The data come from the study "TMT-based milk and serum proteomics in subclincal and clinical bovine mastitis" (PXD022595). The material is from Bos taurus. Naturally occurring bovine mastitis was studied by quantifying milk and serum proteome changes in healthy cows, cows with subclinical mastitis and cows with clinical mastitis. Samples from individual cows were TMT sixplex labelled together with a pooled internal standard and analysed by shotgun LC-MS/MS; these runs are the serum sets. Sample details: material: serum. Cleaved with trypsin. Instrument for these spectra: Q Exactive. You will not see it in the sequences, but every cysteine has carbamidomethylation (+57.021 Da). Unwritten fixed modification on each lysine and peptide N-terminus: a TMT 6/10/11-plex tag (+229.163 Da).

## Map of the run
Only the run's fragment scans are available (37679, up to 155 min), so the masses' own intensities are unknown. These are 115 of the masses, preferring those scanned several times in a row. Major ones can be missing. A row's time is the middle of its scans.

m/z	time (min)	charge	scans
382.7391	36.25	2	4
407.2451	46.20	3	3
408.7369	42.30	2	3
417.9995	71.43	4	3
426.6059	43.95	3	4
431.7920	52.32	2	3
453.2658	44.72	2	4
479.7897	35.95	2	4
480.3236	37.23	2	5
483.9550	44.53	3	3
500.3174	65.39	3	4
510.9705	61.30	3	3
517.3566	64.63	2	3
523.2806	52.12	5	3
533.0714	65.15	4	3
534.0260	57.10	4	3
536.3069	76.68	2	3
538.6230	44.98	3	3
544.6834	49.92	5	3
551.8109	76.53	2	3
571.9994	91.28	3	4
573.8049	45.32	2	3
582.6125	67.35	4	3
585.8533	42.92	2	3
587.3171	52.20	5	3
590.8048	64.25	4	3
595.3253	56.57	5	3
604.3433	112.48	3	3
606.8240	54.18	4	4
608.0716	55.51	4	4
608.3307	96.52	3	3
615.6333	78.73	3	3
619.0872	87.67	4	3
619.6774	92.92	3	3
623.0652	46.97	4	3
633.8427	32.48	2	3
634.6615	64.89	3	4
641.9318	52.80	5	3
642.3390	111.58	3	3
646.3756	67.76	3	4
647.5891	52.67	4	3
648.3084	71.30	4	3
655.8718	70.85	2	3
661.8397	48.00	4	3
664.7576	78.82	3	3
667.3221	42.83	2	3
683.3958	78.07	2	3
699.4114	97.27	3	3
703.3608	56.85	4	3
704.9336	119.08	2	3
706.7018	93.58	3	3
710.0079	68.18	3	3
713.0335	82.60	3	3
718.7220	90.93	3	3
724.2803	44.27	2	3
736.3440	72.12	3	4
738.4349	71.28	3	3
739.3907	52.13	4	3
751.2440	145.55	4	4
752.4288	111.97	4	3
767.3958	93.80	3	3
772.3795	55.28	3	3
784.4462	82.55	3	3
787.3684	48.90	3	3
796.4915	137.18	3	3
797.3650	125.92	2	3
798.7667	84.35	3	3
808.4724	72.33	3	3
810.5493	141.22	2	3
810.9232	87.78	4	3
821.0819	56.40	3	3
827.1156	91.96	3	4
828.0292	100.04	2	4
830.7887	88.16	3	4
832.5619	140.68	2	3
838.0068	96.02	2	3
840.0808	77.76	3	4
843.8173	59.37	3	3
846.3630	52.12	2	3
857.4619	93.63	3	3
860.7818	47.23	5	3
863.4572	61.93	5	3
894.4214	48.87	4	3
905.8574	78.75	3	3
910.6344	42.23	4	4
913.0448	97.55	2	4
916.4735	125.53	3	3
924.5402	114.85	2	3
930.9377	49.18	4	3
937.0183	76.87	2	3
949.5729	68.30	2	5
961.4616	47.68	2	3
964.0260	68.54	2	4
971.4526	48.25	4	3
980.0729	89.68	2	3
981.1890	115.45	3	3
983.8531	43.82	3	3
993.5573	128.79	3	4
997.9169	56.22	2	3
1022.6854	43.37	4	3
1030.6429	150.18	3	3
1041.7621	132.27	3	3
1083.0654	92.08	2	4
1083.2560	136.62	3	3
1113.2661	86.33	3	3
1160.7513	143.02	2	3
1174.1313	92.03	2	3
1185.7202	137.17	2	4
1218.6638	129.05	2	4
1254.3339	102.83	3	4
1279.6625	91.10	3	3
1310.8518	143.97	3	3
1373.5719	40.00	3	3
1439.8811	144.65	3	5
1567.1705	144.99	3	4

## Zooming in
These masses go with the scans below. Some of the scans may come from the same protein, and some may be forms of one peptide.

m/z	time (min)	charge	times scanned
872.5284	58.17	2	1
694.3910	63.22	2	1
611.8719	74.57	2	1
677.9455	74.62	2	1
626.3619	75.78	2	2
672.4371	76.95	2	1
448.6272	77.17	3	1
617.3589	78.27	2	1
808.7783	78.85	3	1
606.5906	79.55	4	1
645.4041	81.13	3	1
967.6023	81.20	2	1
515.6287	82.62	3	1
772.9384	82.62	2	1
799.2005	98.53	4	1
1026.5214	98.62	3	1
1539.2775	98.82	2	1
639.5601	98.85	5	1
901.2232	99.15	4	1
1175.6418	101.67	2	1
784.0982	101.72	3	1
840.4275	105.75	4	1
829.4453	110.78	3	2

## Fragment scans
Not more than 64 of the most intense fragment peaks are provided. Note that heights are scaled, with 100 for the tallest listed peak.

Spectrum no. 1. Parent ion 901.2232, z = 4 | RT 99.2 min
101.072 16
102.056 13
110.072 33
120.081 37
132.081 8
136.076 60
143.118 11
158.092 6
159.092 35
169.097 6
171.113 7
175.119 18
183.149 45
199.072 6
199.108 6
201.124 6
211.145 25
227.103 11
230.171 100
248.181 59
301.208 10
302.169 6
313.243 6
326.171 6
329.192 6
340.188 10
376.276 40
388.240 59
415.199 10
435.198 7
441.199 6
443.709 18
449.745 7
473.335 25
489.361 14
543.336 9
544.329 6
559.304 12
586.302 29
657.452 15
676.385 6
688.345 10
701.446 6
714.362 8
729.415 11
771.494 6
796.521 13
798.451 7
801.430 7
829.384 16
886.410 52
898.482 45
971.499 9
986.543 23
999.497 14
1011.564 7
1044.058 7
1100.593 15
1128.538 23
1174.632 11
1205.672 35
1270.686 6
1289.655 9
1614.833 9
What each peak is:
* 175.12 = y1
* 329.19 = y3
* 559.30 = y5
* 688.35 = y6
* 801.43 = y7
* 898.48 = y8
* 449.75 = y8++
* 1011.56 = y9
* 1174.63 = y10
* 1289.66 = y11
* 1614.83 = y14
* 986.54 = y15++
* 1044.06 = y16++
* 1100.59 = y17++
* 1205.67 = y19++
* 158.09 = y1-NH3
* 586.30 = b4-CH4SO
* 714.36 = b5-CH4SO
* 886.41 = b7-CH4SO
* 999.50 = b8-CH4SO
* 1128.54 = b9-CH4SO
* 326.17 = int. PLD
* 340.19 = int. LEP
* 441.20 = int. PLDD
* 101.07 = Imm-Q
* 102.06 = Imm-E
* 136.08 = Imm-Y
* 230.17 = whole tag
Ranking:
  GM(ox)TDQDGLEPIIDKPLDDYLPLEMVGPR (98%)
From: Inter-alpha-trypsin inhibitor heavy chain H1 (ITIH1, Q0VCM5)

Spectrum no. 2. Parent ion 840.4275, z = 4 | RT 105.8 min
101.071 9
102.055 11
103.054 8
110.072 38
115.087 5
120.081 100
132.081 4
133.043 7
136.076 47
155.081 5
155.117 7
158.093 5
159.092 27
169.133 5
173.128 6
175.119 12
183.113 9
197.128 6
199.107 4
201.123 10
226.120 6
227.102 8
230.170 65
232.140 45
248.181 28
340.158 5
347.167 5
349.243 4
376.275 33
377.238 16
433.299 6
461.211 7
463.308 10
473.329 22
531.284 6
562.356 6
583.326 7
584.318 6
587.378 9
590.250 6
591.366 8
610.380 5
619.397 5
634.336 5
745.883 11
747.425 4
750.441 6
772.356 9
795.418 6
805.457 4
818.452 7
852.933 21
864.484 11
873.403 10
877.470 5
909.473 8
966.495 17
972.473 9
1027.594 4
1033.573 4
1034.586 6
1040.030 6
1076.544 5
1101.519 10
What each peak is:
* 175.12 = y1
* 232.14 = y2
* 347.17 = y3
* 461.21 = y4
* 590.25 = y5
* 377.24 = b1
* 587.38 = b3
* 750.44 = b4
* 864.48 = b5
* 1034.59 = b7
* 745.88 = b11++
* 795.42 = b12++
* 852.93 = b13++
* 909.47 = b14++
* 966.50 = b15++
* 1040.03 = b16++
* 158.09 = y1-NH3
* 772.36 = y7-H2O
* 873.40 = y8-CH4SO
* 972.47 = y9-CH4SO
* 1101.52 = y10-CH4SO
* 349.24 = a1
* 173.13 = int. SL-CO
* 183.11 = int. SL-H2O
* 201.12 = int. SL
* 102.06 = Imm-E
* 110.07 = Imm-H
* 120.08 = Imm-F
* 136.08 = Imm-Y
* 230.17 = whole tag
Ranking:
  FPLYNLGFGHDVDLNFLEVM(ox)SLENN(deam)GR isolated at M+2 (90%)
From: Inter-alpha-trypsin inhibitor heavy chain H1 (ITIH1, Q0VCM5)

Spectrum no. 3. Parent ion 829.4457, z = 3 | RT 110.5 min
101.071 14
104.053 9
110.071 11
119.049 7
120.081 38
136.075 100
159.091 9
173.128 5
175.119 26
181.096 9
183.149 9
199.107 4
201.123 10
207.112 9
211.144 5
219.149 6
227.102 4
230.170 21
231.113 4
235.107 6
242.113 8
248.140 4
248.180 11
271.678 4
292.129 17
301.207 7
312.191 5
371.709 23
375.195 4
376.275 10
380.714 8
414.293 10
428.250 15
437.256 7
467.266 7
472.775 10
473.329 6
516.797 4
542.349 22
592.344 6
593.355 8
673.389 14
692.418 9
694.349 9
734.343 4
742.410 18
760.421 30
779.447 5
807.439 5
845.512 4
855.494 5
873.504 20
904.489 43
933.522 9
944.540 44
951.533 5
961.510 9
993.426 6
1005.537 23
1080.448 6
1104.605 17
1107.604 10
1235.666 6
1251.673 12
What each peak is:
* 175.12 = y1
* 694.35 = y6
* 807.44 = y7
* 904.49 = y8
* 1005.54 = y9
* 1104.61 = y10
* 1251.67 = y11
* 301.21 = b1
* 414.29 = b2
* 542.35 = b3
* 673.39 = b4
* 760.42 = b5
* 873.50 = b6
* 944.54 = b7
* 1107.60 = b8
* 1235.67 = b9
* 742.41 = b5-H2O
* 855.49 = b6-H2O
* 845.51 = a6
* 173.13 = int. SL-CO
* 181.10 = int. TP-H2O
* 183.15 = int. PL-CO
* 199.11 = int. TP
* 201.12 = int. SL
* 207.11 = int. AY-CO
* 211.14 = int. PL
* 235.11 = int. AY
* 292.13 = int. YQ
* 312.19 = int. TPL
* 101.07 = Imm-Q
* 104.05 = Imm-M
* 120.08 = Imm-F
* 136.08 = Imm-Y
* 230.17 = whole tag
Ranking:
  ALQMSLAYQFVTPLTSMTVR (90%)
From: Inter-alpha-trypsin inhibitor heavy chain H1 (ITIH1, Q0VCM5)

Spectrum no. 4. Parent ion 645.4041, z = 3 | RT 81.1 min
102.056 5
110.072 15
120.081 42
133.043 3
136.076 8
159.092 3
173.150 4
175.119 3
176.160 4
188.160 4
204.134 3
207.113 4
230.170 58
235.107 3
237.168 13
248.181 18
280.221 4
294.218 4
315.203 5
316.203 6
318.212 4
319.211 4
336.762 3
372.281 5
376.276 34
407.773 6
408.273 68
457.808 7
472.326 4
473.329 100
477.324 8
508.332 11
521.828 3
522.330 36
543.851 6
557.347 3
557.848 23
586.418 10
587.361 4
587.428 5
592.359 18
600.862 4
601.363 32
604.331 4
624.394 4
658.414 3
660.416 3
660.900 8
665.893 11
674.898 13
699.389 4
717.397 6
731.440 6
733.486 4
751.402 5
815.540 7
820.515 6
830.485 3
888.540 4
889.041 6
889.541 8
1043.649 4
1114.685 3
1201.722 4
What each peak is:
* 376.28 = y1
* 473.33 = y2
* 237.17 = y2++
* 586.42 = y3
* 733.49 = y4
* 820.52 = y5
* 587.43 = b1
* 294.22 = b1++
* 815.54 = b3
* 408.27 = b3++
* 457.81 = b4++
* 1043.65 = b5
* 522.33 = b5++
* 1114.69 = b6
* 557.85 = b6++
* 1201.72 = b7
* 601.36 = b7++
* 674.90 = b8++
* 731.44 = b9++
* 592.36 = b7-H2O++
* 665.89 = b8-H2O++
* 207.11 = int. SF-CO
* 235.11 = int. SF
* 102.06 = Imm-E
* 120.08 = Imm-F
* 230.17 = whole tag
Ranking:
  KLDVEASFLPK (99%)
From: Inter-alpha-trypsin inhibitor heavy chain H1 (ITIH1, Q0VCM5)

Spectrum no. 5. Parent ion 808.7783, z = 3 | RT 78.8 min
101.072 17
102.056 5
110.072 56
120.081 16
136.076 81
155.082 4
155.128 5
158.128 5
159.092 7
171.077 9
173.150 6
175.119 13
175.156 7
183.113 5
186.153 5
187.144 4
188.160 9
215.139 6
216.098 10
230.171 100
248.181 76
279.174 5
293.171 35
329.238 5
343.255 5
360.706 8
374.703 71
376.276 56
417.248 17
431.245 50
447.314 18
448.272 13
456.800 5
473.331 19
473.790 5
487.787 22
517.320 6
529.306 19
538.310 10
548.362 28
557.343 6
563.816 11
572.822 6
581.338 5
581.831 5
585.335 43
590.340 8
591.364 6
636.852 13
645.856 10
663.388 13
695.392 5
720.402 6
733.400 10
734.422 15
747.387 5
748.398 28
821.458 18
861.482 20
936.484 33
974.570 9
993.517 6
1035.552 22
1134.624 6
What each peak is:
* 376.28 = y1
* 447.31 = y2
* 548.36 = y3
* 663.39 = y4
* 734.42 = y5
* 821.46 = y6
* 936.48 = y7
* 1035.55 = y8
* 1134.62 = y9
* 448.27 = b2
* 585.34 = b3
* 293.17 = b3++
* 748.40 = b4
* 374.70 = b4++
* 861.48 = b5
* 431.25 = b5++
* 974.57 = b6
* 487.79 = b6++
* 538.31 = b7++
* 581.83 = b8++
* 645.86 = b9++
* 695.39 = b10++
* 529.31 = b7-H2O++
* 572.82 = b8-H2O++
* 636.85 = b9-H2O++
* 557.34 = a3
* 720.40 = a4
* 187.14 = int. IT-CO
* 215.14 = int. IT
* 216.10 = int. SQ
* 101.07 = Imm-Q
* 110.07 = Imm-H
* 120.08 = Imm-F
* 136.08 = Imm-Y
* 230.17 = whole tag
Ranking:
  FAHYIITSQVVN(deam)SADTAK (99%)
From: Inter-alpha-trypsin inhibitor heavy chain H1 (ITIH1, Q0VCM5)

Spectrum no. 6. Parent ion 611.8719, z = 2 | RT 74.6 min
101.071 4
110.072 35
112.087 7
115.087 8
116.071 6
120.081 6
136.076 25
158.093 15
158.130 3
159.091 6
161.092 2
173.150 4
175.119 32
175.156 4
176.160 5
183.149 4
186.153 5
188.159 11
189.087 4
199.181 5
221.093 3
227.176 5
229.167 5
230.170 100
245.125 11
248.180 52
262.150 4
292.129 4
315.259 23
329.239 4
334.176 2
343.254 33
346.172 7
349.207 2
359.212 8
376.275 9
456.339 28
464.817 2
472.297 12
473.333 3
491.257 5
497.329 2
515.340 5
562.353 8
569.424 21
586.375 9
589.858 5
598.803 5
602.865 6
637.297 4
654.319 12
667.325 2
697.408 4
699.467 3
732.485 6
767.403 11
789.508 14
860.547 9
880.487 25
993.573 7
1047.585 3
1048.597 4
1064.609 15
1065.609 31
What each peak is:
* 175.12 = y1
* 262.15 = y2
* 767.40 = y7
* 880.49 = y8
* 343.25 = b1
* 456.34 = b2
* 789.51 = b5
* 860.55 = b6
* 158.09 = y1-NH3
* 245.13 = y2-NH3
* 346.17 = y3-NH3
* 315.26 = a1
* 602.87 = p-H2O++
* 334.18 = int. VYA
* 112.09 = Imm-R-NH3
* 136.08 = Imm-Y
* 230.17 = whole tag
Ranking:
  ILVYAATSR (90%)
  LLLTYGASR (5%)
The fragments do not clearly separate these candidates.
From: Ig lamda chain variable region (A0A6B9SDT6)

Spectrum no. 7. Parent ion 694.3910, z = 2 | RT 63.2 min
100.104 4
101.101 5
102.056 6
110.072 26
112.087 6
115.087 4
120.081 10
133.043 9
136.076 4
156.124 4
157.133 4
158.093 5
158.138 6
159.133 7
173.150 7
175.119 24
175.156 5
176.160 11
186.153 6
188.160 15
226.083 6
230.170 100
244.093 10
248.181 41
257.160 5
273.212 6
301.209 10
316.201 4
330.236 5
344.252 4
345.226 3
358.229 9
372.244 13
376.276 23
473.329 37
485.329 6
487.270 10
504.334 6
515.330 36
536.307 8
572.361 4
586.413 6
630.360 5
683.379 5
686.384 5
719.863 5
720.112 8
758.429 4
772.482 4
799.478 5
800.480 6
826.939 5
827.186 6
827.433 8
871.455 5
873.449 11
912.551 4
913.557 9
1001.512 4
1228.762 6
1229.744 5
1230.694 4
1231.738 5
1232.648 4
What each peak is:
* 175.12 = y1
* 515.33 = y5
* 630.36 = y6
* 301.21 = b1
* 372.24 = b2
* 485.33 = b3
* 572.36 = b4
* 758.43 = b6
* 873.45 = b7
* 1001.51 = b9
* 158.09 = y1-NH3
* 257.16 = y2-NH3
* 273.21 = a1
* 344.25 = a2
* 244.09 = int. N(deam)AG
* 102.06 = Imm-E
* 112.09 = Imm-R-NH3
* 230.17 = whole tag
Ranking:
  AAISGEN(deam)AGLVR (99%)
From: Inter-alpha-trypsin inhibitor heavy chain H1 (ITIH1, Q0VCM5)

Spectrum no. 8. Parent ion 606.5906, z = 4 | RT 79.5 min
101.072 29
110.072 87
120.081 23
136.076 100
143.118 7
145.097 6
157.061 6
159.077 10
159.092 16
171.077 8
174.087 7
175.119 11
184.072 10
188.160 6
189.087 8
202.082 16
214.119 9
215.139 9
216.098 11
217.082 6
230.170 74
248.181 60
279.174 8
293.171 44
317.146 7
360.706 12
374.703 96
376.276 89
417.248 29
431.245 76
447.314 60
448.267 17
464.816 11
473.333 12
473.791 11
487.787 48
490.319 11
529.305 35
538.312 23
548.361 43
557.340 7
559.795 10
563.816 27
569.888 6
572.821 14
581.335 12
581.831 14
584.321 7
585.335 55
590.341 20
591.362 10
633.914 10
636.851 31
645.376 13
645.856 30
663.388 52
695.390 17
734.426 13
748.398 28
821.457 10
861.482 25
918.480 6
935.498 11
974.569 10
Compared with scan 5, the neutral mass is about 0.98 Da lighter. Shared peaks include that scan's b9++, b10++, y1, y2, y3, y4, y5 and y6. Moved by the same mass: that scan's y7 to 935.50.
What each peak is:
* 376.28 = y1
* 447.31 = y2
* 548.36 = y3
* 663.39 = y4
* 734.43 = y5
* 821.46 = y6
* 935.50 = y7
* 585.34 = b3
* 293.17 = b3++
* 748.40 = b4
* 374.70 = b4++
* 861.48 = b5
* 431.25 = b5++
* 974.57 = b6
* 487.79 = b6++
* 538.31 = b7++
* 581.83 = b8++
* 645.86 = b9++
* 695.39 = b10++
* 645.38 = y4-H2O
* 918.48 = y7-NH3
* 529.31 = b7-H2O++
* 572.82 = b8-H2O++
* 636.85 = b9-H2O++
* 557.34 = a3
* 159.08 = int. SA
* 171.08 = int. TS-H2O
* 174.09 = int. NS-CO
* 184.07 = int. NS-H2O
* 189.09 = int. TS
* 202.08 = int. NS
* 214.12 = int. VN
* 215.14 = int. IT
* 216.10 = int. SQ
* 217.08 = int. DT
* 317.15 = int. TSQ
* 101.07 = Imm-Q
* 110.07 = Imm-H
* 120.08 = Imm-F
* 136.08 = Imm-Y
* 230.17 = whole tag
Ranking:
  FAHYIITSQVVNSADTAK (99%)
From: Inter-alpha-trypsin inhibitor heavy chain H1 (ITIH1, Q0VCM5)

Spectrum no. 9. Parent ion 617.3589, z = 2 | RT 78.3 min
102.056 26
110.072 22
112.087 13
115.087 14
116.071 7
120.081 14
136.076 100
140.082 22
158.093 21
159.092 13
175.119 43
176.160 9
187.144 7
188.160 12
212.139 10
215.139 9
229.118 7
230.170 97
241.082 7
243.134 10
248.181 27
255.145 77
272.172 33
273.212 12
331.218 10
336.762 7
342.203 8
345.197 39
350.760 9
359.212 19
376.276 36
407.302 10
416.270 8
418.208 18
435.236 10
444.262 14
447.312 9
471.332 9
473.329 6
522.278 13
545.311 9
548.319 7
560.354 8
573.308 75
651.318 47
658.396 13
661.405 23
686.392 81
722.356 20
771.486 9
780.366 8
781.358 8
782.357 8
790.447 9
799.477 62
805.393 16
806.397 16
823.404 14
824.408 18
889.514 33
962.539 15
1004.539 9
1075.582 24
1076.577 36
What each peak is:
* 175.12 = y1
* 272.17 = y2
* 435.24 = y3
* 548.32 = y4
* 661.41 = y5
* 790.45 = y6
* 889.51 = y7
* 345.20 = b1
* 444.26 = b2
* 573.31 = b3
* 686.39 = b4
* 799.48 = b5
* 962.54 = b6
* 158.09 = y1-NH3
* 255.15 = y2-NH3
* 418.21 = y3-NH3
* 416.27 = a2
* 545.31 = a3
* 658.40 = a4
* 771.49 = a5
* 215.14 = int. EL-CO
* 229.12 = int. VE
* 243.13 = int. EL
* 342.20 = int. VEL
* 102.06 = Imm-E
* 112.09 = Imm-R-NH3
* 136.08 = Imm-Y
* 230.17 = whole tag
Ranking:
  DVELLYPR (99%)
From: Inter-alpha-trypsin inhibitor heavy chain H1 (ITIH1, Q0VCM5)

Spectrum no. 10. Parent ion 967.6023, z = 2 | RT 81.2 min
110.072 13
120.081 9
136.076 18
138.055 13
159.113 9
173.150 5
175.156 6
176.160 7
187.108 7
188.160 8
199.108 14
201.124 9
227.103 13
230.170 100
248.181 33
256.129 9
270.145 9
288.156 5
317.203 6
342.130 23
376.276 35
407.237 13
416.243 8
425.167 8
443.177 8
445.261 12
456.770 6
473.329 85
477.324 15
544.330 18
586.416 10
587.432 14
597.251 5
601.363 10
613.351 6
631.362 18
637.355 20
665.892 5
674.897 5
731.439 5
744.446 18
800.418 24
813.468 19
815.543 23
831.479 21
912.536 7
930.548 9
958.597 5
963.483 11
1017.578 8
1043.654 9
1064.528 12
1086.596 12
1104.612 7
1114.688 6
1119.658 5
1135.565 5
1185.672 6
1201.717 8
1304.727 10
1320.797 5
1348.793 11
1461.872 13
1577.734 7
Same neutral mass as scan 4, at another charge and at about the same time. The peaks in common include scan 4's b6, b7, b7++, b8++, b9++, y1, y2 and y3.
What each peak is:
* 376.28 = y1
* 473.33 = y2
* 586.42 = y3
* 1119.66 = y8
* 587.43 = b1
* 815.54 = b3
* 1043.65 = b5
* 1114.69 = b6
* 1201.72 = b7
* 601.36 = b7++
* 1348.79 = b8
* 674.90 = b8++
* 1461.87 = b9
* 731.44 = b9++
* 665.89 = b8-H2O++
* 1320.80 = a8
* 958.60 = p-H2O++
* 120.08 = Imm-F
* 230.17 = whole tag
Ranking:
  KLDVEASFLPK (99%)
From: Inter-alpha-trypsin inhibitor heavy chain H1 (ITIH1, Q0VCM5)

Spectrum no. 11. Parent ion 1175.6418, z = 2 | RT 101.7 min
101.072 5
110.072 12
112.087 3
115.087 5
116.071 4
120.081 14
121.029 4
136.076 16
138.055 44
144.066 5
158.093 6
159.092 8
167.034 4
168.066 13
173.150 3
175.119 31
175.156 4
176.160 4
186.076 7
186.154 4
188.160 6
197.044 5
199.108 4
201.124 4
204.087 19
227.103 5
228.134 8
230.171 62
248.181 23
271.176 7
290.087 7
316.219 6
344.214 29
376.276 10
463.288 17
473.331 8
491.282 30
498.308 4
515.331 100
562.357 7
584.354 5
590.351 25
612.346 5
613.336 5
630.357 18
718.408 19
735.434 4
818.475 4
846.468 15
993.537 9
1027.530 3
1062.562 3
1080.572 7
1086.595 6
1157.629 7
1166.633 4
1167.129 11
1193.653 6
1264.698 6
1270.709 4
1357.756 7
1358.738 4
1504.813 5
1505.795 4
What each peak is:
* 175.12 = y1
* 515.33 = y5
* 630.36 = y6
* 1086.60 = y11
* 1157.63 = y12
* 1270.71 = y13
* 1357.76 = y14
* 1504.81 = y15
* 344.21 = b1
* 491.28 = b2
* 590.35 = b3
* 718.41 = b4
* 846.47 = b5
* 993.54 = b6
* 1080.57 = b7
* 1193.65 = b8
* 1264.70 = b9
* 158.09 = y1-NH3
* 271.18 = y2-NH3
* 498.31 = y5-NH3
* 613.34 = y6-NH3
* 1062.56 = b7-H2O
* 316.22 = a1
* 463.29 = a2
* 562.36 = a3
* 818.48 = a5
* 1166.63 = p-H2O++
* 1167.13 = p-NH3++
* 201.12 = int. SL
* 228.13 = int. VQ
* 101.07 = Imm-Q
* 112.09 = Imm-R-NH3
* 120.08 = Imm-F
* 230.17 = whole tag
Ranking:
  NFVQQFSLAGATNLN(deam)GGLLR (99%)
From: Inter-alpha-trypsin inhibitor heavy chain H1 (ITIH1, Q0VCM5)

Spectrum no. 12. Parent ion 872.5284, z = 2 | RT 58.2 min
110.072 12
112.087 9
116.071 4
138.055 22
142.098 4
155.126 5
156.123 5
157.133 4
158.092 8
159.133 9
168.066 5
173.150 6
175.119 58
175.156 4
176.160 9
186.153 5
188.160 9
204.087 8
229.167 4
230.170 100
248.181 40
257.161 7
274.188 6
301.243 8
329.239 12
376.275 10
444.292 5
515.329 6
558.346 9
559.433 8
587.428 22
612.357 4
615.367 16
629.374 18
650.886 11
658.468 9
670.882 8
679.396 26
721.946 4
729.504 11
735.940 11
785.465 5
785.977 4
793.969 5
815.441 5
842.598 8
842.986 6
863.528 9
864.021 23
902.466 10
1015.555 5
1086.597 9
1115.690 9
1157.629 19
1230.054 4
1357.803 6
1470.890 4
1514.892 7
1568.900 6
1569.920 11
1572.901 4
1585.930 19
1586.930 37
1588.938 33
Relative to scan 7, the neutral mass is about 356.27 Da heavier. The peaks in common include that scan's y1 and y5. Moved by the same mass: that scan's b9 to 1357.80 (b10 here).
What each peak is:
* 175.12 = y1
* 274.19 = y2
* 444.29 = y4
* 515.33 = y5
* 629.37 = y6
* 815.44 = y8
* 902.47 = y9
* 1015.56 = y10
* 1086.60 = y11
* 1157.63 = y12
* 587.43 = b1
* 658.47 = b2
* 729.50 = b3
* 842.60 = b4
* 1115.69 = b7
* 558.35 = b7++
* 615.37 = b8++
* 650.89 = b9++
* 1357.80 = b10
* 679.40 = b10++
* 1470.89 = b11
* 735.94 = b11++
* 1569.92 = b12
* 785.47 = b12++
* 158.09 = y1-NH3
* 257.16 = y2-NH3
* 612.36 = y6-NH3
* 670.88 = b10-NH3++
* 559.43 = a1
* 863.53 = p-H2O++
* 864.02 = p-NH3++
* 112.09 = Imm-R-NH3
* 230.17 = whole tag
Ranking:
  KAAISGENAGLVR (99%)
From: Inter-alpha-trypsin inhibitor heavy chain H1 (ITIH1, Q0VCM5)

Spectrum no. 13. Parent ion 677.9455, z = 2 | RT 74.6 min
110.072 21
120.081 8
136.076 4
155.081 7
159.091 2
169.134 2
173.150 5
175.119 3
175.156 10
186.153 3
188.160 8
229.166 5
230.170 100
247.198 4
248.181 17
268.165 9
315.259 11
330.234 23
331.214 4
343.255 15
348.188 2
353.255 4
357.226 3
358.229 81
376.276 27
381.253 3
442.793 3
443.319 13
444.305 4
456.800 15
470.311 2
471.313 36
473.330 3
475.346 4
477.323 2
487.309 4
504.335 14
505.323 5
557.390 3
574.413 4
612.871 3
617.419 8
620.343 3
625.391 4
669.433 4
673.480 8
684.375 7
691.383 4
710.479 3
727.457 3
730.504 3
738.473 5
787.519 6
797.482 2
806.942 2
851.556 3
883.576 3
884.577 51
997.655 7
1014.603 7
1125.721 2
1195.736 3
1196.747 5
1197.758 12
What each peak is:
* 376.28 = y1
* 504.34 = y2
* 617.42 = y3
* 730.50 = y4
* 787.52 = y5
* 884.58 = y6
* 442.79 = y6++
* 997.66 = y7
* 358.23 = b1
* 471.31 = b2
* 625.39 = b4
* 738.47 = b5
* 851.56 = b6
* 487.31 = y2-NH3
* 330.23 = a1
* 443.32 = a2
* 710.48 = a5
* 669.43 = p-NH3++
* 155.08 = int. PG
* 268.17 = int. IPG
* 381.25 = int. IPGL
* 230.17 = whole tag
Ranking:
  QIPGLIQK (99%)
From: Extracellular matrix protein 1 (ECM1, A0ABI0P3X9)

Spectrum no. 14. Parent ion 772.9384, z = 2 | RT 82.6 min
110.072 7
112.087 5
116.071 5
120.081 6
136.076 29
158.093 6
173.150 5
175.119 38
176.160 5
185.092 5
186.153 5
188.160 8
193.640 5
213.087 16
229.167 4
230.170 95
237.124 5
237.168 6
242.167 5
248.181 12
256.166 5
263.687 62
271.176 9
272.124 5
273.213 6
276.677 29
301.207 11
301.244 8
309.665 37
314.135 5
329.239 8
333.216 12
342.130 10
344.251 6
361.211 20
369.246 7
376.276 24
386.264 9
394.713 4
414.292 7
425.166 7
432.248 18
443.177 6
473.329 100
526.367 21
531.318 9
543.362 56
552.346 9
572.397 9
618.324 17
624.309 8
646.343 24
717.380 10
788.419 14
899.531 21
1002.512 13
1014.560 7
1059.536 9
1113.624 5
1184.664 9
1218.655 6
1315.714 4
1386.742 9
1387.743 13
What each peak is:
* 175.12 = y1
* 543.36 = y5
* 899.53 = y9
* 1014.56 = y10
* 1113.62 = y11
* 1184.66 = y12
* 361.21 = b1
* 432.25 = b2
* 531.32 = b3
* 646.34 = b4
* 717.38 = b5
* 788.42 = b6
* 1002.51 = b8
* 1059.54 = b9
* 158.09 = y1-NH3
* 271.18 = y2-NH3
* 333.22 = a1
* 256.17 = int. GVV
* 272.12 = int. VDG
* 112.09 = Imm-R-NH3
* 230.17 = whole tag
Ranking:
  MAVDAAVDGVVIR (99%)
From: Inter-alpha-trypsin inhibitor heavy chain H1 (ITIH1, Q0VCM5)

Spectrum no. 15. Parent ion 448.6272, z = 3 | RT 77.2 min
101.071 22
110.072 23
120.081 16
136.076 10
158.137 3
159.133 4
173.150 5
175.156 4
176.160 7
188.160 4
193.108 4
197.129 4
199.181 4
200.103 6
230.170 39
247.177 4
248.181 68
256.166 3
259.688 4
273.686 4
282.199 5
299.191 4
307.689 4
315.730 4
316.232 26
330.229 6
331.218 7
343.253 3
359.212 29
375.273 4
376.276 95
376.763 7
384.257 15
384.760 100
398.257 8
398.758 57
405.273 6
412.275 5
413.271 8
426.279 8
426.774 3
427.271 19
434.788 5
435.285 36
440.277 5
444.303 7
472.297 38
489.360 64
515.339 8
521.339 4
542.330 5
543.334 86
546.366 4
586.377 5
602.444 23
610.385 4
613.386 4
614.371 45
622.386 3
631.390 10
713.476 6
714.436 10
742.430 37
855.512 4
What each peak is:
* 376.28 = y1
* 489.36 = y2
* 602.44 = y3
* 359.21 = b1
* 472.30 = b2
* 543.33 = b3
* 614.37 = b4
* 742.43 = b5
* 855.51 = b6
* 713.48 = y4-NH3
* 331.22 = a1
* 444.30 = a2
* 515.34 = a3
* 586.38 = a4
* 714.44 = a5
* 200.10 = int. AQ
* 256.17 = int. LAA
* 101.07 = Imm-Q
* 230.17 = whole tag
Ranking:
  ELAAQLIK (99%)
From: Inter-alpha-trypsin inhibitor heavy chain H1 (ITIH1, Q0VCM5)

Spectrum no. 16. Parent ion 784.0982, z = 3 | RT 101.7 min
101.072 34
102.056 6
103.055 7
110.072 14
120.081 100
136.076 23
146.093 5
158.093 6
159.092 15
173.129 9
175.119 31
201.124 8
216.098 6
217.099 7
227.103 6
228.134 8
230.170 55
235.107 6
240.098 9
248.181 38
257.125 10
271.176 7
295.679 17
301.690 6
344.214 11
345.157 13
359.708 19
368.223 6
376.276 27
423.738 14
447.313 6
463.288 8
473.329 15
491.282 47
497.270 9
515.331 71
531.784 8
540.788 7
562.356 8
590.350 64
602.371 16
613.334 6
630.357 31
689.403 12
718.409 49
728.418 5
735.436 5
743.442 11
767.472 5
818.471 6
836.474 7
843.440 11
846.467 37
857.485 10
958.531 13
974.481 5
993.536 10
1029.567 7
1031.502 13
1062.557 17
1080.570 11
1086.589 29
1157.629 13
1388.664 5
Same neutral mass as scan 11, in a different charge state and at about the same time. Recurring here: that scan's b5, b6, b7, y1, y5, y6, y11 and y12.
What each peak is:
* 175.12 = y1
* 515.33 = y5
* 630.36 = y6
* 743.44 = y7
* 857.49 = y8
* 958.53 = y9
* 1029.57 = y10
* 1086.59 = y11
* 1157.63 = y12
* 344.21 = b1
* 491.28 = b2
* 590.35 = b3
* 718.41 = b4
* 846.47 = b5
* 993.54 = b6
* 1080.57 = b7
* 158.09 = y1-NH3
* 271.18 = y2-NH3
* 613.33 = y6-NH3
* 1062.56 = b7-H2O
* 463.29 = a2
* 562.36 = a3
* 818.47 = a5
* 173.13 = int. SL-CO
* 201.12 = int. SL
* 216.10 = int. TN
* 217.10 = int. FS-H2O
* 228.13 = int. VQ
* 235.11 = int. FS
* 257.13 = int. QQ
* 101.07 = Imm-Q
* 120.08 = Imm-F
* 230.17 = whole tag
Ranking:
  NFVQQFSLAGATNLN(deam)GGLLR (99%)
From: Inter-alpha-trypsin inhibitor heavy chain H1 (ITIH1, Q0VCM5)

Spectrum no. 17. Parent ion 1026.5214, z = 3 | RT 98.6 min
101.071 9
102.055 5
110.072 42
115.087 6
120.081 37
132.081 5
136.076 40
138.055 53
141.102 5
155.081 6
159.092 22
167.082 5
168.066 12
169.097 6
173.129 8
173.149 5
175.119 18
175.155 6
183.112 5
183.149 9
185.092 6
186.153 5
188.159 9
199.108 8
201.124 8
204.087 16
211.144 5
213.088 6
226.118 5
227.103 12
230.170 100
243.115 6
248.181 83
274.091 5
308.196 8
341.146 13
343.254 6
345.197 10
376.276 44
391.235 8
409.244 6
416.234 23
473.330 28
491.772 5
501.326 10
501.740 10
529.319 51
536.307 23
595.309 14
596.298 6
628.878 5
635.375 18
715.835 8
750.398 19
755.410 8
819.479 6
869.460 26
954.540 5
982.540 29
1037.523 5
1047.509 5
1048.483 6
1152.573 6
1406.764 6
What each peak is:
* 175.12 = y1
* 1406.76 = y12
* 343.25 = b1
* 750.40 = b4
* 501.74 = b6++
* 715.84 = b10++
* 101.07 = Imm-Q
* 102.06 = Imm-E
* 110.07 = Imm-H
* 120.08 = Imm-F
* 136.08 = Imm-Y
* 230.17 = whole tag
Ranking:
  IYEDHDATQQLQGFYEQVANPLLR (90%)
From: Inter-alpha-trypsin inhibitor heavy chain H1 (ITIH1, Q0VCM5)

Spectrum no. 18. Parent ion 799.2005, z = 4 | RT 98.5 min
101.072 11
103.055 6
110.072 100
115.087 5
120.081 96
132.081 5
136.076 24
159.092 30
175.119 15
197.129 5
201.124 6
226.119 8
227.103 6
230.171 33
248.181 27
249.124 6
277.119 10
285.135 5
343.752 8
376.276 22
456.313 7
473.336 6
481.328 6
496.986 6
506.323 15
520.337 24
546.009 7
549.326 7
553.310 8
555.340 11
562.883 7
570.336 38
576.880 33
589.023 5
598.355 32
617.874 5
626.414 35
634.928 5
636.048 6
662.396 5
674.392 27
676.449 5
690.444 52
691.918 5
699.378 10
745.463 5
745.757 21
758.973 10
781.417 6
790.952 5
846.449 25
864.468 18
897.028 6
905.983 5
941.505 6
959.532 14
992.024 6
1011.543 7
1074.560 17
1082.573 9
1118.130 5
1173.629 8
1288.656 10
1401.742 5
What each peak is:
* 175.12 = y1
* 570.34 = y5
* 699.38 = y6
* 846.45 = y7
* 959.53 = y8
* 1074.56 = y9
* 1173.63 = y10
* 1288.66 = y11
* 1401.74 = y12
* 343.75 = b2++
* 456.31 = b4++
* 520.34 = b5++
* 576.88 = b6++
* 626.41 = b7++
* 690.44 = b8++
* 758.97 = b9++
* 506.32 = b9+++
* 555.34 = b10+++
* 897.03 = b11++
* 598.36 = b11+++
* 636.05 = b12+++
* 674.39 = b13+++
* 1118.13 = b15++
* 745.76 = b15+++
* 553.31 = y5-NH3
* 226.12 = int. PQ
* 227.10 = int. EP
* 249.12 = int. FE-CO
* 277.12 = int. FE
* 285.14 = int. HF
* 101.07 = Imm-Q
* 110.07 = Imm-H
* 120.08 = Imm-F
* 230.17 = whole tag
Ranking:
  VKPQQLVQHFEIDVDIFEPQGIR (99%)
From: Inter-alpha-trypsin inhibitor heavy chain H1 (ITIH1, Q0VCM5)

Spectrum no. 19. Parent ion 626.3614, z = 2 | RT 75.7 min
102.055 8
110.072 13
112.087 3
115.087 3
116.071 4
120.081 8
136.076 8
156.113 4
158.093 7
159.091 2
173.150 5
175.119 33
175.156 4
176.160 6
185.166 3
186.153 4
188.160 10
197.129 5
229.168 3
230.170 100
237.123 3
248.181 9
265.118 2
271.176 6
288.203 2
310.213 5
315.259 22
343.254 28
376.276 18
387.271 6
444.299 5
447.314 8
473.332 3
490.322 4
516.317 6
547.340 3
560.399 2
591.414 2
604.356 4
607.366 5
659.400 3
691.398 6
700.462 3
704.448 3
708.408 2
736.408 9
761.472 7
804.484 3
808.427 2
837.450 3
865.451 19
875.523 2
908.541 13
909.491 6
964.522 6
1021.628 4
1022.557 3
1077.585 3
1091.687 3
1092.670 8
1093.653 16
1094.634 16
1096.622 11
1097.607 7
What each peak is:
* 175.12 = y1
* 288.20 = y2
* 387.27 = y3
* 516.32 = y4
* 808.43 = y6
* 343.25 = b1
* 444.30 = b2
* 607.37 = b3
* 736.41 = b4
* 865.45 = b5
* 964.52 = b6
* 158.09 = y1-NH3
* 271.18 = y2-NH3
* 315.26 = a1
* 708.41 = a4
* 837.45 = a5
* 102.06 = Imm-E
* 112.09 = Imm-R-NH3
* 136.08 = Imm-Y
* 230.17 = whole tag
Ranking:
  LTYEEVLR (99%)
From: Inter-alpha-trypsin inhibitor heavy chain H1 (ITIH1, Q0VCM5)

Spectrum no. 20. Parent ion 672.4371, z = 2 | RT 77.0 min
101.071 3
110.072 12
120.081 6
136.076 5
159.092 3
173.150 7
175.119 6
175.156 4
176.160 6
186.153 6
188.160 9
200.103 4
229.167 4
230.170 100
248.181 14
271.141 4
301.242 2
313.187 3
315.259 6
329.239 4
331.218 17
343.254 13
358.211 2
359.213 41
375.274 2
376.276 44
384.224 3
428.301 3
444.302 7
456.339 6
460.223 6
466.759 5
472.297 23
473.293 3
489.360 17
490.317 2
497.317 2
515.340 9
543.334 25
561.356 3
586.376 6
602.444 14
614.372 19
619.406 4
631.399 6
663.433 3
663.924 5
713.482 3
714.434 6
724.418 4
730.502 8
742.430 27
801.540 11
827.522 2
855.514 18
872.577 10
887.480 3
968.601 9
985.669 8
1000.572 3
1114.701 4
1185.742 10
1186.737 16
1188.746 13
Same neutral mass as scan 15, at another charge and at about the same time. The peaks in common include that scan's b2, b3, b4, b5, b6, y1, y2 and y3.
What each peak is:
* 376.28 = y1
* 489.36 = y2
* 602.44 = y3
* 730.50 = y4
* 801.54 = y5
* 872.58 = y6
* 985.67 = y7
* 359.21 = b1
* 472.30 = b2
* 543.33 = b3
* 614.37 = b4
* 742.43 = b5
* 855.51 = b6
* 968.60 = b7
* 713.48 = y4-NH3
* 724.42 = b5-H2O
* 331.22 = a1
* 444.30 = a2
* 515.34 = a3
* 586.38 = a4
* 714.43 = a5
* 827.52 = a6
* 663.43 = p-H2O++
* 663.92 = p-NH3++
* 200.10 = int. AQ
* 271.14 = int. AAQ
* 313.19 = int. AQL
* 384.22 = int. LAAQ
* 101.07 = Imm-Q
* 230.17 = whole tag
Ranking:
  ELAAQLIK (99%)
From: Inter-alpha-trypsin inhibitor heavy chain H1 (ITIH1, Q0VCM5)

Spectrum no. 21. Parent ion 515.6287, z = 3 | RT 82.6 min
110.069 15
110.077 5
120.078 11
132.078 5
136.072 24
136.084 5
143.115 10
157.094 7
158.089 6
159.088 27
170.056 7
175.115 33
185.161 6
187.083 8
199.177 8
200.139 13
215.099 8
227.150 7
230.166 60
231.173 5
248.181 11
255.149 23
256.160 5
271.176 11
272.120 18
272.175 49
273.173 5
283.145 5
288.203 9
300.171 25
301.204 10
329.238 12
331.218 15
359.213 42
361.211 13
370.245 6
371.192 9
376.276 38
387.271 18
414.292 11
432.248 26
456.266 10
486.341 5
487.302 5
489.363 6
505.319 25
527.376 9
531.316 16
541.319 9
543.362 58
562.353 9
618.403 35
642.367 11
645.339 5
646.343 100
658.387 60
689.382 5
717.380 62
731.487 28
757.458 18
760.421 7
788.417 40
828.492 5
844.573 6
The same neutral mass as scan 14, in a different charge state and at about the same time. Shared peaks include that scan's b1, b2, b3, b4, b5, b6 and y5.
What each peak is:
* 288.20 = y2
* 387.27 = y3
* 486.34 = y4
* 543.36 = y5
* 658.39 = y6
* 757.46 = y7
* 828.49 = y8
* 361.21 = b1
* 432.25 = b2
* 531.32 = b3
* 646.34 = b4
* 717.38 = b5
* 788.42 = b6
* 271.18 = y2-NH3
* 370.25 = y3-NH3
* 689.38 = a5
* 760.42 = a6
* 371.19 = int. VDGV
Ranking:
  MAVDAAVDGVVIR (99%)
From: Inter-alpha-trypsin inhibitor heavy chain H1 (ITIH1, Q0VCM5)

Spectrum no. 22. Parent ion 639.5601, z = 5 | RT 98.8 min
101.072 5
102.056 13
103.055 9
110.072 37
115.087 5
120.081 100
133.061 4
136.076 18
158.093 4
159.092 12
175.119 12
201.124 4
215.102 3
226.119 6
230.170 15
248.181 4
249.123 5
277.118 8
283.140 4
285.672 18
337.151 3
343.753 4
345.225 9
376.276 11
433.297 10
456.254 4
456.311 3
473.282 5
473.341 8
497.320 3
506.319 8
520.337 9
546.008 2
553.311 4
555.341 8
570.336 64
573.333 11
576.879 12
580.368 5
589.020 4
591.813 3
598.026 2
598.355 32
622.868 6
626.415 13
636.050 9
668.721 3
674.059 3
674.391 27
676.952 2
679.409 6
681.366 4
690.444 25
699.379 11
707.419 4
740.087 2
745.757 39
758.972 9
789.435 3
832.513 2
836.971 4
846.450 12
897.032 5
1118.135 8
The same neutral mass as scan 18, in a different charge state and at about the same time. Recurring here: scan 18's b12+++, b13+++, b15++, b15+++, y1, y5, y6 and y7.
What each peak is:
* 175.12 = y1
* 345.23 = y3
* 473.28 = y4
* 570.34 = y5
* 285.67 = y5++
* 699.38 = y6
* 846.45 = y7
* 343.75 = b2++
* 456.31 = b4++
* 520.34 = b5++
* 576.88 = b6++
* 626.42 = b7++
* 690.44 = b8++
* 758.97 = b9++
* 506.32 = b9+++
* 832.51 = b10++
* 555.34 = b10+++
* 897.03 = b11++
* 598.36 = b11+++
* 636.05 = b12+++
* 674.39 = b13+++
* 707.42 = b14+++
* 1118.14 = b15++
* 745.76 = b15+++
* 158.09 = y1-NH3
* 456.25 = y4-NH3
* 553.31 = y5-NH3
* 681.37 = y6-H2O
* 215.10 = int. DV
* 226.12 = int. PQ
* 249.12 = int. FE-CO
* 277.12 = int. FE
* 283.14 = int. PQG
* 101.07 = Imm-Q
* 102.06 = Imm-E
* 110.07 = Imm-H
* 120.08 = Imm-F
* 230.17 = whole tag
Ranking:
  VKPQQLVQHFEIDVDIFEPQGIR (99%)
From: Inter-alpha-trypsin inhibitor heavy chain H1 (ITIH1, Q0VCM5)

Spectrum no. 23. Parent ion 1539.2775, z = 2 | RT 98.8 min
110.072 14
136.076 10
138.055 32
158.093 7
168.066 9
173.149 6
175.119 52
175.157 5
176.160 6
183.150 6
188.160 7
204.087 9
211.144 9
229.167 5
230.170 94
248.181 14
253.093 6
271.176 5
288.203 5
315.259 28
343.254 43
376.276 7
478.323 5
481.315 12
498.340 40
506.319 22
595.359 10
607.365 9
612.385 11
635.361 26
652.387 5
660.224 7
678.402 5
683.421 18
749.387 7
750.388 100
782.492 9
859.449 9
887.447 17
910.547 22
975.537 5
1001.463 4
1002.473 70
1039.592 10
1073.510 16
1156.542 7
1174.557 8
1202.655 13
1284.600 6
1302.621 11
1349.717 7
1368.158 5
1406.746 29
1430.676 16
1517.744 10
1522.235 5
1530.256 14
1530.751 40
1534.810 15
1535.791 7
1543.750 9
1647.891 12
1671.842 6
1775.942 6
The same neutral mass as scan 17, at another charge and at about the same time. The peaks in common include that scan's b1, b4, y1 and y12.
What each peak is:
* 175.12 = y1
* 288.20 = y2
* 498.34 = y4
* 612.39 = y5
* 683.42 = y6
* 782.49 = y7
* 910.55 = y8
* 1039.59 = y9
* 1202.66 = y10
* 1349.72 = y11
* 1406.75 = y12
* 1534.81 = y13
* 1647.89 = y14
* 1775.94 = y15
* 1368.16 = y23++
* 343.25 = b1
* 506.32 = b2
* 635.36 = b3
* 750.39 = b4
* 887.45 = b5
* 1002.47 = b6
* 1073.51 = b7
* 1174.56 = b8
* 1302.62 = b9
* 1430.68 = b10
* 1543.75 = b11
* 158.09 = y1-NH3
* 271.18 = y2-NH3
* 481.32 = y4-NH3
* 595.36 = y5-NH3
* 1156.54 = b8-H2O
* 1284.60 = b9-H2O
* 315.26 = a1
* 478.32 = a2
* 607.37 = a3
* 859.45 = a5
* 183.15 = int. PL-CO
* 211.14 = int. PL
* 253.09 = int. DH
* 110.07 = Imm-H
* 136.08 = Imm-Y
* 230.17 = whole tag
Ranking:
  IYEDHDATQQLQGFYEQVANPLLR (99%)
From: Inter-alpha-trypsin inhibitor heavy chain H1 (ITIH1, Q0VCM5)

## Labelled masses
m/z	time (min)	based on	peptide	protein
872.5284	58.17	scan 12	KAAISGENAGLVR	ITIH1
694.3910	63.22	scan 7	AAISGEN(deam)AGLVR	ITIH1
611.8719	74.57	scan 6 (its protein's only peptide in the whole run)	ILVYAATSR	Ig lamda chain variable region (A0A6B9SDT6) (rests on one peptide)
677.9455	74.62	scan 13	QIPGLIQK	ECM1
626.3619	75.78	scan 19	LTYEEVLR	ITIH1
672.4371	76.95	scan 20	ELAAQLIK	ITIH1
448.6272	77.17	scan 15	ELAAQLIK	ITIH1
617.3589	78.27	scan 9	DVELLYPR	ITIH1
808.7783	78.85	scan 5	FAHYIITSQVVN(deam)SADTAK	ITIH1
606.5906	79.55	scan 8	FAHYIITSQVVNSADTAK	ITIH1
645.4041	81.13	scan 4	KLDVEASFLPK	ITIH1
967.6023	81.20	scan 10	KLDVEASFLPK	ITIH1
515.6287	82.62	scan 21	MAVDAAVDGVVIR	ITIH1
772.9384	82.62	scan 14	MAVDAAVDGVVIR	ITIH1
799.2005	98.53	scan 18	VKPQQLVQHFEIDVDIFEPQGIR	ITIH1
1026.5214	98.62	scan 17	IYEDHDATQQLQGFYEQVANPLLR	ITIH1
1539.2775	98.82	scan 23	IYEDHDATQQLQGFYEQVANPLLR	ITIH1
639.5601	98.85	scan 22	VKPQQLVQHFEIDVDIFEPQGIR	ITIH1
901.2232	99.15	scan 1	GM(ox)TDQDGLEPIIDKPLDDYLPLEMVGPR	ITIH1
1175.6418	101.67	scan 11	NFVQQFSLAGATNLN(deam)GGLLR	ITIH1
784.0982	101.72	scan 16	NFVQQFSLAGATNLN(deam)GGLLR	ITIH1
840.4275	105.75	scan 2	FPLYNLGFGHDVDLNFLEVM(ox)SLENN(deam)GR isolated at M+2	ITIH1
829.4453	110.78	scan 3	ALQMSLAYQFVTPLTSMTVR	ITIH1

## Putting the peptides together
- Scans 1, 2, 3, 4, 5, 7, 8, 9, 10, 11, 12, 14, 15, 16, 17, 18, 19, 20, 21, 22 and 23: 14 peptides of Inter-alpha-trypsin inhibitor heavy chain H1 (ITIH1, Q0VCM5). These scans cover residues 37-49, 61-78, 120-132, 157-164, 176-217, 352-371, 423-449, 453-484 and 588-635 of its 906 residues.